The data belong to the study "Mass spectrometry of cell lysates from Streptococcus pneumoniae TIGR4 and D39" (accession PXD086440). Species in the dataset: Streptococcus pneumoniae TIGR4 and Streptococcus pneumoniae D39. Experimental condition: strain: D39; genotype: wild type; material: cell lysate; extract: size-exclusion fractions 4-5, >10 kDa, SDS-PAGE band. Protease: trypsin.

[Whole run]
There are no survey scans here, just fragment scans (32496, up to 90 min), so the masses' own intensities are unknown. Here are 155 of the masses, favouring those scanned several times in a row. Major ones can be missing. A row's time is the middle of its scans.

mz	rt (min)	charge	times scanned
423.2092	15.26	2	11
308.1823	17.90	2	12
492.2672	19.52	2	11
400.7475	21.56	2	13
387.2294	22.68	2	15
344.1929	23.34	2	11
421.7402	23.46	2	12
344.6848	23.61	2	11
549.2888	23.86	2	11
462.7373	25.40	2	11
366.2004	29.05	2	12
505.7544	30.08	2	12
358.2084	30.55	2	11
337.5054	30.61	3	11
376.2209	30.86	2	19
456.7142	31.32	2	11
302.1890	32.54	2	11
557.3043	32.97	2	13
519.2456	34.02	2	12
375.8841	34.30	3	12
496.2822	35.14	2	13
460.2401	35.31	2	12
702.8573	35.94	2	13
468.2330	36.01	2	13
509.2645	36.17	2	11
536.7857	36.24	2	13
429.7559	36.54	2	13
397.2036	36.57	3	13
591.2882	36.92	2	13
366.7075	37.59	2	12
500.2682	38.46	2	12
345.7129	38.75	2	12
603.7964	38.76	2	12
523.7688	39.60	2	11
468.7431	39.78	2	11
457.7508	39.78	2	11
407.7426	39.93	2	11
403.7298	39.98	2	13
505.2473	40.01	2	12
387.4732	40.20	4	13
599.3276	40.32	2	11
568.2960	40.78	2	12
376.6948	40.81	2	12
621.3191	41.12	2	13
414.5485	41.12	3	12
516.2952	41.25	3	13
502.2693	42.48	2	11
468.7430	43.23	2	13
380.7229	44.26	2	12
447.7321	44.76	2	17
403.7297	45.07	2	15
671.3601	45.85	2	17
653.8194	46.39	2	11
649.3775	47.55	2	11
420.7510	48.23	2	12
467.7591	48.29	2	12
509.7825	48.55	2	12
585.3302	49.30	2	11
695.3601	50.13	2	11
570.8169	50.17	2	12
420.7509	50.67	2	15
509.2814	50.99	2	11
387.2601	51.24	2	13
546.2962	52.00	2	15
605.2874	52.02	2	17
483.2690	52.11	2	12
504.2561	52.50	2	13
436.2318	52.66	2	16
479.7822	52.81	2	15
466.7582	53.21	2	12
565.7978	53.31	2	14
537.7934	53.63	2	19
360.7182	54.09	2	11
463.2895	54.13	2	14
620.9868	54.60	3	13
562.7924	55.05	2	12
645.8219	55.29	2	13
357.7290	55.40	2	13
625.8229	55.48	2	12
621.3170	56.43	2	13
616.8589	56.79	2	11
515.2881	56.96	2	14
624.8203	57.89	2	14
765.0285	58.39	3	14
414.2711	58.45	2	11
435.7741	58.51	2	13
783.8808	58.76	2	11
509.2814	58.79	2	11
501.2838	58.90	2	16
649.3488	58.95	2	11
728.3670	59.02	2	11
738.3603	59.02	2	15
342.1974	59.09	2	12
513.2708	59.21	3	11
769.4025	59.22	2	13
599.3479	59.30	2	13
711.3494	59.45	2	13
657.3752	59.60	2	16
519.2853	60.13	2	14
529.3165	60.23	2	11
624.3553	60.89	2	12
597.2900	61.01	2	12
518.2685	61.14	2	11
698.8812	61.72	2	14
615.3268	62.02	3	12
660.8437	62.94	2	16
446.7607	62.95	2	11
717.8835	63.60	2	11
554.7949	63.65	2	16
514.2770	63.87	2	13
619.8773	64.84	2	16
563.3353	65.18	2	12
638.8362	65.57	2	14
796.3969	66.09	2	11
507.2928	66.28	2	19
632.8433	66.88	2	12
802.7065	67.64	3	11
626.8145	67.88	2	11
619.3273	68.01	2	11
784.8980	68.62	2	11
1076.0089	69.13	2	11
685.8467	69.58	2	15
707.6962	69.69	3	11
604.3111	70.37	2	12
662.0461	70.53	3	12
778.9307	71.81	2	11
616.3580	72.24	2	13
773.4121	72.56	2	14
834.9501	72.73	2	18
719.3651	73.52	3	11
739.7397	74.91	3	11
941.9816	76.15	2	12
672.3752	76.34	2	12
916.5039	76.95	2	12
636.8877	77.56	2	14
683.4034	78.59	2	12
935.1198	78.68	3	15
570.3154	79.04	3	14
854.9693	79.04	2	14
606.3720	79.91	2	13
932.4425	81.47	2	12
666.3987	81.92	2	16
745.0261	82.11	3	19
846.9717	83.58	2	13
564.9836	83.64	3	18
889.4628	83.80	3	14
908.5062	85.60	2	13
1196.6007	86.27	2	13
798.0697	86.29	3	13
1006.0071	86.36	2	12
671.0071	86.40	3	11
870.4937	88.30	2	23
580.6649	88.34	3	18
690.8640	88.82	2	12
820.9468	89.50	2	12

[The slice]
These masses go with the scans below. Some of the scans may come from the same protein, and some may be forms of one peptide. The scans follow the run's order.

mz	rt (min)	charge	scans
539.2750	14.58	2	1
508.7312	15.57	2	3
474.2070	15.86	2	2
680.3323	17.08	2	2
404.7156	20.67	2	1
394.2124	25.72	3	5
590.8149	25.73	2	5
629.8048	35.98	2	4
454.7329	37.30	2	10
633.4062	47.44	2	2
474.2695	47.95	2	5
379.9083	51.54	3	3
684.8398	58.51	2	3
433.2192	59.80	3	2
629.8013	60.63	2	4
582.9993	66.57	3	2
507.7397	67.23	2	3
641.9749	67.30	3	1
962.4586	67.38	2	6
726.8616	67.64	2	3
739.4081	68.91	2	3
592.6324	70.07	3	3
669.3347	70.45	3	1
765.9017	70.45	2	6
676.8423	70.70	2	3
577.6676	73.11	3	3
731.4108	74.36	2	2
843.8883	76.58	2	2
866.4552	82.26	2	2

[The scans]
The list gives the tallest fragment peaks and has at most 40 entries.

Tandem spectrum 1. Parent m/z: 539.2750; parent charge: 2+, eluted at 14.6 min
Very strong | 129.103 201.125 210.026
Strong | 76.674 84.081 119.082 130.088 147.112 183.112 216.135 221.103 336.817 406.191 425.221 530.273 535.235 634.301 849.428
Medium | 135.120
Top candidate: EVSKVEGSDK
Reliability: 99%
Runners-up: nothing close
Protein: Methionine--tRNA ligase (metG, P67580)
Fragment assignments: 147.112 (y1), 406.191 (y4), 535.235 (y5), 634.301 (y6), 849.428 (y8), 425.221 (y8(2+)), 129.103 (y1-H2O), 130.088 (y1-NH3), 201.125 (a2), 530.273 (precursor-H2O(2+)), 216.135 (int SK), 84.081 (immonium K-NH3)

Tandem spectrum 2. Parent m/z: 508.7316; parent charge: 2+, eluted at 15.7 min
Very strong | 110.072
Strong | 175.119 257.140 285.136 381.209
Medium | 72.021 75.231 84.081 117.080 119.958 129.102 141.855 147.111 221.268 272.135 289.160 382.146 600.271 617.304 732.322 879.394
Top candidate: HFDQAENR
Reliability: 99%
Runners-up: nothing close
Protein: Ornithine carbamoyltransferase (arcB, Q04I25)
Fragment assignments: 175.119 (y1), 289.160 (y2), 617.304 (y5), 732.322 (y6), 879.394 (y7), 285.136 (b2), 272.135 (y2-NH3), 600.271 (y5-NH3), 382.146 (b3-H2O), 257.140 (a2), 110.072 (immonium H)

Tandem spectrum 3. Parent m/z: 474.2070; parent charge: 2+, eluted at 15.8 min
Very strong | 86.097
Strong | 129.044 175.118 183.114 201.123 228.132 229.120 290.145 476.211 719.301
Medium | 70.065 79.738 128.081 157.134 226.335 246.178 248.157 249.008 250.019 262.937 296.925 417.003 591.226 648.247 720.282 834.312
Top candidate: LDAGDGEDR
Reliability: 99%
Runners-up: nothing close
Protein: Methionine--tRNA ligase (metG, P67580)
Fragment assignments: 175.118 (y1), 290.145 (y2), 476.211 (y4), 591.226 (y5), 648.247 (y6), 719.301 (y7), 834.312 (y8), 229.120 (b2), 201.123 (a2), 86.097 (immonium L/I)

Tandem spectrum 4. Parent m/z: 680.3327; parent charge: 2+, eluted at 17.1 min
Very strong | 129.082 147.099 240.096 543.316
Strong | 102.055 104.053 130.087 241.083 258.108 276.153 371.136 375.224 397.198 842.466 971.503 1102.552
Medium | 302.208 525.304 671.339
Top candidate: EQMEGNKPAVEK
Reliability: 99%
Runners-up: nothing close
Protein: Methionine--tRNA ligase (metG, P67580)
Fragment assignments: 276.153 (y2), 375.224 (y3), 543.316 (y5), 842.466 (y8), 971.503 (y9), 1102.552 (y10), 258.108 (b2), 130.087 (y1-NH3), 525.304 (y5-H2O), 240.096 (b2-H2O), 241.083 (b2-NH3), 371.136 (b3-H2O), 102.055 (a1), 671.339 (precursor-H2O(2+)), 104.053 (immonium M)

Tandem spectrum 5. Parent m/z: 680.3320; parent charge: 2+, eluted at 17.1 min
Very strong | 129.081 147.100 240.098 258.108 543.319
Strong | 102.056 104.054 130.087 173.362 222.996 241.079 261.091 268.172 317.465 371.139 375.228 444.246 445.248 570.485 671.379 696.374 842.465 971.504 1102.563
The same precursor as scan 4 and at about the same time. The peaks in common include scan 4's b2, y3, y5, y8, y9 and y10.
Top candidate: EQMEGNKPAVEK
Reliability: 90%
Runners-up: nothing close
Protein: Methionine--tRNA ligase (metG, P67580)
Fragment assignments: 375.228 (y3), 543.319 (y5), 842.465 (y8), 971.504 (y9), 1102.563 (y10), 258.108 (b2), 130.087 (y1-NH3), 240.098 (b2-H2O), 241.079 (b2-NH3), 371.139 (b3-H2O), 102.056 (a1), 261.091 (int ME), 104.054 (immonium M)

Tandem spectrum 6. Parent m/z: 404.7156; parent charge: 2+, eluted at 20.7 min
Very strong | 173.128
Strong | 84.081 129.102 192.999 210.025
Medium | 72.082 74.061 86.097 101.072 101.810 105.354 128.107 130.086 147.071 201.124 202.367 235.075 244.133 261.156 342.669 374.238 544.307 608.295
Top candidate: TVSM[+15.9949]INK
Reliability: 95%
Runners-up: nothing close
Protein: Methionine--tRNA ligase (metG, P67580)
Fragment assignments: 261.156 (y2), 374.238 (y3), 608.295 (y5), 201.124 (b2), 129.102 (y1-H2O), 130.086 (y1-NH3), 244.133 (y2-NH3), 544.307 (y5-CH4SO), 74.061 (a1), 173.128 (a2), 235.075 (int SM[+15.9949]), 72.082 (immonium V), 84.081 (immonium K-NH3), 86.097 (immonium L/I)

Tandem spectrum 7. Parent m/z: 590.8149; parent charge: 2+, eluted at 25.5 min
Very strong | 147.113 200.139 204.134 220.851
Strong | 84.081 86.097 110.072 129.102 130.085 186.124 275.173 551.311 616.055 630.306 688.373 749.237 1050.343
Top candidate: NIQHHYLAGK
Reliability: 99%
Runners-up: nothing close
Protein: Ornithine carbamoyltransferase (arcB, Q04I25)
Fragment assignments: 147.113 (y1), 204.134 (y2), 275.173 (y3), 551.311 (y5), 688.373 (y6), 630.306 (b5), 129.102 (y1-H2O), 130.085 (y1-NH3), 186.124 (y2-H2O), 200.139 (a2), 84.081 (immonium K-NH3), 86.097 (immonium L/I), 110.072 (immonium H)

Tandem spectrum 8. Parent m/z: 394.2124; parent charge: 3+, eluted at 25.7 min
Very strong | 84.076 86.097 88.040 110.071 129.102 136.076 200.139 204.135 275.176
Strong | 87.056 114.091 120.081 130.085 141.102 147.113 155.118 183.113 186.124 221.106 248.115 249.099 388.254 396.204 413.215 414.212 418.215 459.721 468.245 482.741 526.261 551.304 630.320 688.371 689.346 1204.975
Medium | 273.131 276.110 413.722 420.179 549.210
The same neutral mass as scan 7, in a different charge state and at about the same time. Recurring here: scan 7's b5, y1, y2, y3 and y6.
Top candidate: NIQHHYLAGK
Reliability: 99%
Runners-up: nothing close
Protein: Ornithine carbamoyltransferase (arcB, Q04I25)
Fragment assignments: 147.113 (y1), 204.135 (y2), 275.176 (y3), 388.254 (y4), 688.371 (y6), 413.215 (y7(2+)), 630.320 (b5), 129.102 (y1-H2O), 130.085 (y1-NH3), 186.124 (y2-H2O), 87.056 (a1), 200.139 (a2), 414.212 (int HYL), 86.097 (immonium L/I), 110.071 (immonium H), 136.076 (immonium Y)

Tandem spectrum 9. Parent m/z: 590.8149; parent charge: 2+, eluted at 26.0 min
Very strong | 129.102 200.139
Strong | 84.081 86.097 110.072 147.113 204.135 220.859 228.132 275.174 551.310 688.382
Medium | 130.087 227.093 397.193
Same precursor as scan 7 and at about the same time. The peaks in common include scan 7's y1, y2, y3, y5 and y6.
Top candidate: NIQHHYLAGK
Reliability: 99%
Runners-up: nothing close
Protein: Ornithine carbamoyltransferase (arcB, Q04I25)
Fragment assignments: 147.113 (y1), 204.135 (y2), 275.174 (y3), 551.310 (y5), 688.382 (y6), 228.132 (b2), 397.193 (b6(2+)), 129.102 (y1-H2O), 130.087 (y1-NH3), 200.139 (a2), 84.081 (immonium K-NH3), 86.097 (immonium L/I), 110.072 (immonium H)

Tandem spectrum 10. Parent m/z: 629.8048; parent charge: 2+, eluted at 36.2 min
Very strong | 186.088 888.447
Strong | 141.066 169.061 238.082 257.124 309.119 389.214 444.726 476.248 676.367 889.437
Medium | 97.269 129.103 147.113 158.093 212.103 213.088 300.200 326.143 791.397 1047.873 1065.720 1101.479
Top candidate: ANANPDSLSGGQK
Reliability: 99%
Runners-up: nothing close
Protein: Amino acid ABC transporter, ATP-binding protein (SP_1242, A0A0H2UQ97)
Fragment assignments: 147.113 (y1), 389.214 (y4), 476.248 (y5), 676.367 (y7), 791.397 (y8), 888.447 (y9), 444.726 (y9(2+)), 186.088 (b2), 257.124 (b3), 129.103 (y1-H2O), 169.061 (b2-NH3), 158.093 (a2), 212.103 (int NP), 213.088 (int PD)

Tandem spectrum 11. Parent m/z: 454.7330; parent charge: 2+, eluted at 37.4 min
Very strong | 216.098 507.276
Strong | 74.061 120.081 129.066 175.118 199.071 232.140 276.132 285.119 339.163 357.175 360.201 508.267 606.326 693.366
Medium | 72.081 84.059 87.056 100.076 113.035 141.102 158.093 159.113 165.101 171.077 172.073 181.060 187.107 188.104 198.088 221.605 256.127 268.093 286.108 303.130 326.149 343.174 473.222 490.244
Top candidate: TNSVFQGR
Reliability: 99%
Runners-up: nothing close
Protein: Ornithine carbamoyltransferase (arcB, Q04I25)
Fragment assignments: 175.118 (y1), 232.140 (y2), 360.201 (y3), 507.276 (y4), 606.326 (y5), 693.366 (y6), 216.098 (b2), 303.130 (b3), 158.093 (y1-NH3), 343.174 (y3-NH3), 490.244 (y4-NH3), 198.088 (b2-H2O), 199.071 (b2-NH3), 285.119 (b3-H2O), 286.108 (b3-NH3), 74.061 (a1), 188.104 (a2), 159.113 (int SV-CO), 187.107 (int SV), 276.132 (int FQ), 72.081 (immonium V), 87.056 (immonium N), 120.081 (immonium F)

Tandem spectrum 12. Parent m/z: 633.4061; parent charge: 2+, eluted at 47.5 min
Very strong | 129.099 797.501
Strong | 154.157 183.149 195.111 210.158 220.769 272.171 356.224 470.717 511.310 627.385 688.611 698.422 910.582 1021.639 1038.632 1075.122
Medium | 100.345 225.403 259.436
Top candidate: KVQIVANLKPR
Reliability: 99%
Runners-up: nothing close
Protein: Methionine--tRNA ligase (metG, P67580)
Fragment assignments: 272.171 (y2), 627.385 (y5), 698.422 (y6), 797.501 (y7), 910.582 (y8), 1038.632 (y9), 356.224 (b3), 511.310 (y9-NH3(2+)), 210.158 (b2-H2O)

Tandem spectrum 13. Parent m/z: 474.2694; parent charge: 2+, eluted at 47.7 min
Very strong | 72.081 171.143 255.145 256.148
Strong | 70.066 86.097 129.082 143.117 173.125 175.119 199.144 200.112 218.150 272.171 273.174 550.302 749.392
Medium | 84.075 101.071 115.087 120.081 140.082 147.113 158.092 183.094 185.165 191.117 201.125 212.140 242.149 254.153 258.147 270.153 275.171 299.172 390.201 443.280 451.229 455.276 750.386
Top candidate: VVAQVFER
Reliability: 99%
Runners-up: nothing close
Protein: Methionine--tRNA ligase (metG, P67580)
Fragment assignments: 175.119 (y1), 451.229 (y3), 550.302 (y4), 749.392 (y6), 199.144 (b2), 158.092 (y1-NH3), 299.172 (int VAQ), 72.081 (immonium V), 101.071 (immonium Q), 120.081 (immonium F)

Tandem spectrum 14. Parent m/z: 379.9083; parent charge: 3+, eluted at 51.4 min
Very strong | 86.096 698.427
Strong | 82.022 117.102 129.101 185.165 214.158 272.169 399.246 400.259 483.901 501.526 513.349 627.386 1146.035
Against scan 12, the neutral mass is about 128.09 Da lighter. The peaks in common include that scan's y2, y5 and y6.
Top candidate: VQIVANLKPR
Reliability: 99%
Runners-up: nothing close
Protein: Methionine--tRNA ligase (metG, P67580)
Fragment assignments: 272.169 (y2), 400.259 (y3), 513.349 (y4), 627.386 (y5), 698.427 (y6), 399.246 (y7(2+)), 86.096 (immonium L/I)

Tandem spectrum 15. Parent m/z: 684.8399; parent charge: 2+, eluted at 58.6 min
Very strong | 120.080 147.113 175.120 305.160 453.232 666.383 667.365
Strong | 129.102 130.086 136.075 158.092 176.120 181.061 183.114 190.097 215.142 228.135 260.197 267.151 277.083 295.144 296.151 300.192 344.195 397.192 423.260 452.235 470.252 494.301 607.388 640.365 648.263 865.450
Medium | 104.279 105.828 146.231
Top candidate: LNM[+15.9949]EEEIAYIK
Reliability: 99%
Runners-up: nothing close
Protein: Methionine--tRNA ligase (metG, P67580)
Fragment assignments: 147.113 (y1), 260.197 (y2), 423.260 (y3), 494.301 (y4), 607.388 (y5), 865.450 (y7), 228.135 (b2), 129.102 (y1-H2O), 130.086 (y1-NH3), 136.075 (immonium Y)

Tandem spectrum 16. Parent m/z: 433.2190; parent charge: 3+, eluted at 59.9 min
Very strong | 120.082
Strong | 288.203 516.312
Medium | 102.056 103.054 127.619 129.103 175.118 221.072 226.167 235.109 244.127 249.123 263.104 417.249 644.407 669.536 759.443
Top candidate: FEDFDKVEIR
Reliability: 99%
Runners-up: nothing close
Protein: Methionine--tRNA ligase (metG, P67580)
Fragment assignments: 175.118 (y1), 288.203 (y2), 417.249 (y3), 516.312 (y4), 644.407 (y5), 759.443 (y6), 249.123 (a2), 235.109 (int DF-CO), 244.127 (int DK), 263.104 (int DF), 102.056 (immonium E), 120.082 (immonium F)

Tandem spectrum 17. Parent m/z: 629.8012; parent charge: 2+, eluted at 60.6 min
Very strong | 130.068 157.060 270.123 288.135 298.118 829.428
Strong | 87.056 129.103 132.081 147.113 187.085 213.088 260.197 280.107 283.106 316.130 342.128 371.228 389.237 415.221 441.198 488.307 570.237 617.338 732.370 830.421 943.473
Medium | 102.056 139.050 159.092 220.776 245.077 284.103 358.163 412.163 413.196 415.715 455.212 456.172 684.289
Top candidate: EWNPDEVELK
Reliability: 99%
Runners-up: nothing close
Protein: Methionine--tRNA ligase (metG, P67580)
Fragment assignments: 147.113 (y1), 260.197 (y2), 389.237 (y3), 488.307 (y4), 732.370 (y6), 829.428 (y7), 415.221 (y7(2+)), 943.473 (y8), 316.130 (b2), 129.103 (y1-H2O), 371.228 (y3-H2O), 298.118 (b2-H2O), 412.163 (b3-H2O), 102.056 (a1), 288.135 (a2), 213.088 (int PD), 245.077 (int DE), 342.128 (int PDE), 358.163 (int EVE), 441.198 (int PDEV), 456.172 (int NPDE), 570.237 (int PDEVE), 87.056 (immonium N), 159.092 (immonium W)

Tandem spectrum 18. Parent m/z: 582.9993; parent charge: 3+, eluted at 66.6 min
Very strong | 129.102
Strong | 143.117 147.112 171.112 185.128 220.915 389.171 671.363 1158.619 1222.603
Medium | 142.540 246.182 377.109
Top candidate: VALLKPYQVNM[+15.9949]DLVK
Reliability: 90%
Runners-up: nothing close
Protein: Ornithine carbamoyltransferase (arcB, Q04I25)
Fragment assignments: 147.112 (y1), 246.182 (y2), 1222.603 (y10), 171.112 (b2), 129.102 (y1-H2O), 1158.619 (y10-CH4SO), 143.117 (a2), 377.109 (int NM[+15.9949]D)

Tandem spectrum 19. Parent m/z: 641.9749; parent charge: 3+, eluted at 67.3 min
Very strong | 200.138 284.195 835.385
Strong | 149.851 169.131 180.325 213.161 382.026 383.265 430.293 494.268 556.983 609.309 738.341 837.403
Top candidate: NLPVGSDGTFTPEDYVGR
Reliability: 60%
Runners-up: nothing close
Protein: Methionine--tRNA ligase (metG, P67580), if the peptide is right
Fragment assignments: 494.268 (y4), 609.309 (y5), 738.341 (y6), 835.385 (y7), 200.138 (a2)

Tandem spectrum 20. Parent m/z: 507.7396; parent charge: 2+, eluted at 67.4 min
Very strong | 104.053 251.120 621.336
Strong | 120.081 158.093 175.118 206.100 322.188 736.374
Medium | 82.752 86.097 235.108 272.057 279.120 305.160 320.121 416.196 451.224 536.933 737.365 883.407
Top candidate: MFDGIEFR
Reliability: 99%
Runners-up: nothing close
Protein: Ornithine carbamoyltransferase (arcB, Q04I25)
Fragment assignments: 175.118 (y1), 322.188 (y2), 451.224 (y3), 621.336 (y5), 736.374 (y6), 279.120 (b2), 158.093 (y1-NH3), 305.160 (y2-NH3), 251.120 (a2), 86.097 (immonium L/I), 104.053 (immonium M), 120.081 (immonium F)

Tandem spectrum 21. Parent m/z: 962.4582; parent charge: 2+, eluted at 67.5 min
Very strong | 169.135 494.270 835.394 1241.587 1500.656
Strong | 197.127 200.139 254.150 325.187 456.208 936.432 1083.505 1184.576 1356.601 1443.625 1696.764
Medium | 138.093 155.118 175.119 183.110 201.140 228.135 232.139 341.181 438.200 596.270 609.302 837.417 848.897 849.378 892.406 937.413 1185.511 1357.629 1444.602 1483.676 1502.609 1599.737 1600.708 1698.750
Top candidate: NLPVGSDGTFTPEDYVGR
Reliability: 99%
Runners-up: nothing close
Protein: Methionine--tRNA ligase (metG, P67580)
Fragment assignments: 175.119 (y1), 232.139 (y2), 494.270 (y4), 609.302 (y5), 835.394 (y7), 936.432 (y8), 1083.505 (y9), 1184.576 (y10), 1241.587 (y11), 1356.601 (y12), 1443.625 (y13), 1500.656 (y14), 1599.737 (y15), 1696.764 (y16), 848.897 (y16(2+)), 228.135 (b2), 325.187 (b3), 200.139 (a2), 169.135 (int PV-CO), 197.127 (int PV), 254.150 (int PVG), 341.181 (int PVGS), 456.208 (int PVGSD)

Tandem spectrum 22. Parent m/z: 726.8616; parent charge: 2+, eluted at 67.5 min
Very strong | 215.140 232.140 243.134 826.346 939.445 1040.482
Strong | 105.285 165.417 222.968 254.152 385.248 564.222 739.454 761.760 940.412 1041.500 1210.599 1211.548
Top candidate: LEGLTLVYC[+57.0215]GDGR
Reliability: 99%
Runners-up: nothing close
Protein: Ornithine carbamoyltransferase (arcB, Q04I25)
Fragment assignments: 232.140 (y2), 564.222 (y5), 826.346 (y7), 939.445 (y8), 1040.482 (y9), 1210.599 (y11), 243.134 (b2), 215.140 (a2)

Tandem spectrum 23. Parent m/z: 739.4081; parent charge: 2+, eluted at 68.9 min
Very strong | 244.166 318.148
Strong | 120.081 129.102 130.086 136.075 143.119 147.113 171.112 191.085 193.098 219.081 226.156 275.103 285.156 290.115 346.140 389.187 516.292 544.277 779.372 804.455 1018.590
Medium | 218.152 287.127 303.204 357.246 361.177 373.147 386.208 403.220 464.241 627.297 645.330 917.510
Top candidate: AVM[+15.9949]AATLGNLYIPK
Reliability: 99%
Runners-up: nothing close
Protein: Ornithine carbamoyltransferase (arcB, Q04I25)
Fragment assignments: 147.113 (y1), 244.166 (y2), 357.246 (y3), 804.455 (y7), 1018.590 (y9), 171.112 (b2), 318.148 (b3), 389.187 (b4), 129.102 (y1-H2O), 130.086 (y1-NH3), 226.156 (y2-H2O), 143.119 (a2), 191.085 (int M[+15.9949]A-CO), 219.081 (int M[+15.9949]A), 285.156 (int LGN), 290.115 (int M[+15.9949]AA), 136.075 (immonium Y)

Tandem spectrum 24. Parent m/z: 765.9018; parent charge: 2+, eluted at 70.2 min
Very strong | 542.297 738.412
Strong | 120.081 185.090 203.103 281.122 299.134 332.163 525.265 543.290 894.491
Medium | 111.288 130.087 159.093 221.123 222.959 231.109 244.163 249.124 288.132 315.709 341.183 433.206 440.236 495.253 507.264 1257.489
Top candidate: TTFTWGVPVPSNPK
Reliability: 90%
Runners-up: nothing close
Protein: Methionine--tRNA ligase (metG, P67580)
Fragment assignments: 244.163 (y2), 542.297 (y5), 738.412 (y7), 894.491 (y9), 203.103 (b2), 130.087 (y1-NH3), 341.183 (y3-NH3), 525.265 (y5-NH3), 185.090 (b2-H2O), 332.163 (b3-H2O), 433.206 (b4-H2O), 249.124 (int TF), 281.122 (int PSN-H2O), 288.132 (int TW), 299.134 (int PSN), 495.253 (int PVPSN), 120.081 (immonium F), 159.093 (immonium W)

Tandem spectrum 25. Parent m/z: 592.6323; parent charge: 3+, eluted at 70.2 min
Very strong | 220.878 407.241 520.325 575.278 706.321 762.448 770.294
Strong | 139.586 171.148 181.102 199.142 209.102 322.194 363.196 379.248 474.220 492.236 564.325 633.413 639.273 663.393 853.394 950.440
Top candidate: VVAHLIEPFMM[+15.9949]ETSR
Reliability: 95%
Runners-up: nothing close
Protein: Methionine--tRNA ligase (metG, P67580)
Fragment assignments: 363.196 (y3), 492.236 (y4), 639.273 (y5), 199.142 (b2), 407.241 (b4), 520.325 (b5), 633.413 (b6), 762.448 (b7), 575.278 (y5-CH4SO), 950.440 (y8-CH4SO), 171.148 (a2), 209.102 (int AH)

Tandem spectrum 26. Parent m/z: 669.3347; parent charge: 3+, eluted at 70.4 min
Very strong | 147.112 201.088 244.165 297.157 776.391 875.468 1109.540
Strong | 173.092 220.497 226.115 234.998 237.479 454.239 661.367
Top candidate: AEEAGITPQAYVDGMAVGVK
Reliability: 90%
Runners-up: nothing close
Protein: Methionine--tRNA ligase (metG, P67580)
Fragment assignments: 147.112 (y1), 661.367 (y7), 776.391 (y8), 875.468 (y9), 201.088 (b2), 173.092 (a2), 297.157 (int PQA)

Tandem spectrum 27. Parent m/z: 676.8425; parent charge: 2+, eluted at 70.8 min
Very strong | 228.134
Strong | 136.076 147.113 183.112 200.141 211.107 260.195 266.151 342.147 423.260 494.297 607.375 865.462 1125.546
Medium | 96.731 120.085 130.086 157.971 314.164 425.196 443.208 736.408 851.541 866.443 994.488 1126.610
Compared with scan 15, the neutral mass is about 15.99 Da lighter. The peaks in common include scan 15's b2, y1, y2, y3, y4, y5 and y7.
Top candidate: LNMEEEIAYIK
Reliability: 99%
Runners-up: nothing close
Protein: Methionine--tRNA ligase (metG, P67580)
Fragment assignments: 147.113 (y1), 260.195 (y2), 423.260 (y3), 494.297 (y4), 607.375 (y5), 865.462 (y7), 1125.546 (y9), 228.134 (b2), 130.086 (y1-NH3), 211.107 (b2-NH3), 342.147 (b3-NH3), 200.141 (a2), 136.076 (immonium Y)

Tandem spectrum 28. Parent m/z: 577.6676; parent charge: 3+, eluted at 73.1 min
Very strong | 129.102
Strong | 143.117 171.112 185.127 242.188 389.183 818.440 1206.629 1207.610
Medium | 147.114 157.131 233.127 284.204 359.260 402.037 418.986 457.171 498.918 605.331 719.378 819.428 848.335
Compared with scan 18, the neutral mass is about 16.00 Da lighter. The peaks in common include scan 18's b2 and y1. Shifted by that mass: that scan's y10 to 1206.629.
Top candidate: VALLKPYQVNMDLVK
Reliability: 99%
Runners-up: nothing close
Protein: Ornithine carbamoyltransferase (arcB, Q04I25)
Fragment assignments: 147.114 (y1), 359.260 (y3), 605.331 (y5), 719.378 (y6), 818.440 (y7), 1206.629 (y10), 171.112 (b2), 129.102 (y1-H2O), 143.117 (a2), 389.183 (int PYQ)

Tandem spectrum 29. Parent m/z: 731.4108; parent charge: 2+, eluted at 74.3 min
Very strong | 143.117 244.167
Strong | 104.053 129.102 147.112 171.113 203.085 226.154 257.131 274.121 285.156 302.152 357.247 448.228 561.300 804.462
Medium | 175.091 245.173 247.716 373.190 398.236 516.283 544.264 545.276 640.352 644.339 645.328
Relative to scan 23, this peptide measures about 15.99 Da lighter. Shared peaks include scan 23's b2, y1, y2, y3 and y7. Shifted by that mass: that scan's b3 to 302.152, b4 to 373.190.
Top candidate: AVMAATLGNLYIPK
Reliability: 99%
Runners-up: nothing close
Protein: Ornithine carbamoyltransferase (arcB, Q04I25)
Fragment assignments: 147.112 (y1), 244.167 (y2), 357.247 (y3), 804.462 (y7), 171.113 (b2), 302.152 (b3), 373.190 (b4), 545.276 (b6), 129.102 (y1-H2O), 226.154 (y2-H2O), 640.352 (b7-H2O), 143.117 (a2), 175.091 (int MA-CO), 203.085 (int MA), 274.121 (int MAA), 285.156 (int LGN), 104.053 (immonium M), 245.173 (y2 iso1)

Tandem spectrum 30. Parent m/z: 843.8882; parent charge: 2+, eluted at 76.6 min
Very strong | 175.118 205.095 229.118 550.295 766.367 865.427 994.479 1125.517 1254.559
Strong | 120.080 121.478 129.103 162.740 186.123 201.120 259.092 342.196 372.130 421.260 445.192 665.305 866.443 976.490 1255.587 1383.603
Top candidate: FGVEEMEVTDEVFR
Reliability: 99%
Runners-up: nothing close
Protein: Ornithine carbamoyltransferase (arcB, Q04I25)
Fragment assignments: 175.118 (y1), 550.295 (y4), 766.367 (y6), 994.479 (y8), 1125.517 (y9), 1254.559 (y10), 1383.603 (y11), 205.095 (b2), 229.118 (int VE), 259.092 (int EE), 445.192 (int EVTD), 120.080 (immonium F)

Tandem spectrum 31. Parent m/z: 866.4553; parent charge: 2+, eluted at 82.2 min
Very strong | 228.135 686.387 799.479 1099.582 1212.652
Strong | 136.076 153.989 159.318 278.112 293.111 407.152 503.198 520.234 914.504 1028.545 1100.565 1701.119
Top candidate: INYELANDLGNLLNR
Reliability: 99%
Runners-up: nothing close
Protein: Methionine--tRNA ligase (metG, P67580)
Fragment assignments: 686.387 (y6), 799.479 (y7), 914.504 (y8), 1028.545 (y9), 1099.582 (y10), 1212.652 (y11), 228.135 (b2), 520.234 (b4), 278.112 (int NY), 293.111 (int YE), 407.152 (int NYE), 136.076 (immonium Y)

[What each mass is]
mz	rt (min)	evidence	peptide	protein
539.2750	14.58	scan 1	EVSKVEGSDK	metG
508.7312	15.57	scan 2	HFDQAENR	arcB
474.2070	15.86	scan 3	LDAGDGEDR	metG
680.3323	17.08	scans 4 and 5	EQMEGNKPAVEK	metG
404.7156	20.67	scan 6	TVSM[+15.9949]INK	metG
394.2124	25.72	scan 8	NIQHHYLAGK	arcB
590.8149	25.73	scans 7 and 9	NIQHHYLAGK	arcB
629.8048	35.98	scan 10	ANANPDSLSGGQK	Amino acid ABC transporter, ATP-binding protein (A0A0H2UQ97)
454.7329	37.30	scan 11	TNSVFQGR	arcB
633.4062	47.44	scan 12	KVQIVANLKPR	metG
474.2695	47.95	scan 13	VVAQVFER	metG
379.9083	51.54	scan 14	VQIVANLKPR	metG
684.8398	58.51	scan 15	LNM[+15.9949]EEEIAYIK	metG
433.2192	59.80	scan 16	FEDFDKVEIR	metG
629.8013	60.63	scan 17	EWNPDEVELK	metG
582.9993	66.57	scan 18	VALLKPYQVNM[+15.9949]DLVK	arcB
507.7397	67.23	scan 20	MFDGIEFR	arcB
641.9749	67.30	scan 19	NLPVGSDGTFTPEDYVGR (uncertain)	metG, if the peptide is right
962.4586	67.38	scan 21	NLPVGSDGTFTPEDYVGR	metG
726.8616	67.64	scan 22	LEGLTLVYC[+57.0215]GDGR	arcB
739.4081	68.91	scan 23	AVM[+15.9949]AATLGNLYIPK	arcB
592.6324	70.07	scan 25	VVAHLIEPFMM[+15.9949]ETSR	metG
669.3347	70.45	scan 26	AEEAGITPQAYVDGMAVGVK	metG
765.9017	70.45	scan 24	TTFTWGVPVPSNPK	metG
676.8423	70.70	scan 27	LNMEEEIAYIK	metG
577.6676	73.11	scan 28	VALLKPYQVNMDLVK	arcB
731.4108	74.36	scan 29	AVMAATLGNLYIPK	arcB
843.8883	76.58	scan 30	FGVEEMEVTDEVFR	arcB
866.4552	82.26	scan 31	INYELANDLGNLLNR	metG

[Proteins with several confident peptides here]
- Scans 1, 3, 4, 5, 6, 12, 13, 14, 15, 16, 17, 21, 24, 25, 26, 27 and 31: 15 peptides of Methionine--tRNA ligase (metG, P67580). These scans cover residues 61-80, 104-111, 218-231, 339-378, 467-481, 520-552, 560-569, 575-584, 590-598 and 618-628 of its 665 residues. Scan 19 may belong here too.
- Scans 2, 7, 8, 9, 11, 18, 20, 22, 23, 28, 29 and 30: 8 peptides of Ornithine carbamoyltransferase (arcB, Q04I25). These scans cover residues 2-9, 39-48, 102-109, 154-166, 247-261, 292-305, 311-318 and 324-337 of its 338 residues.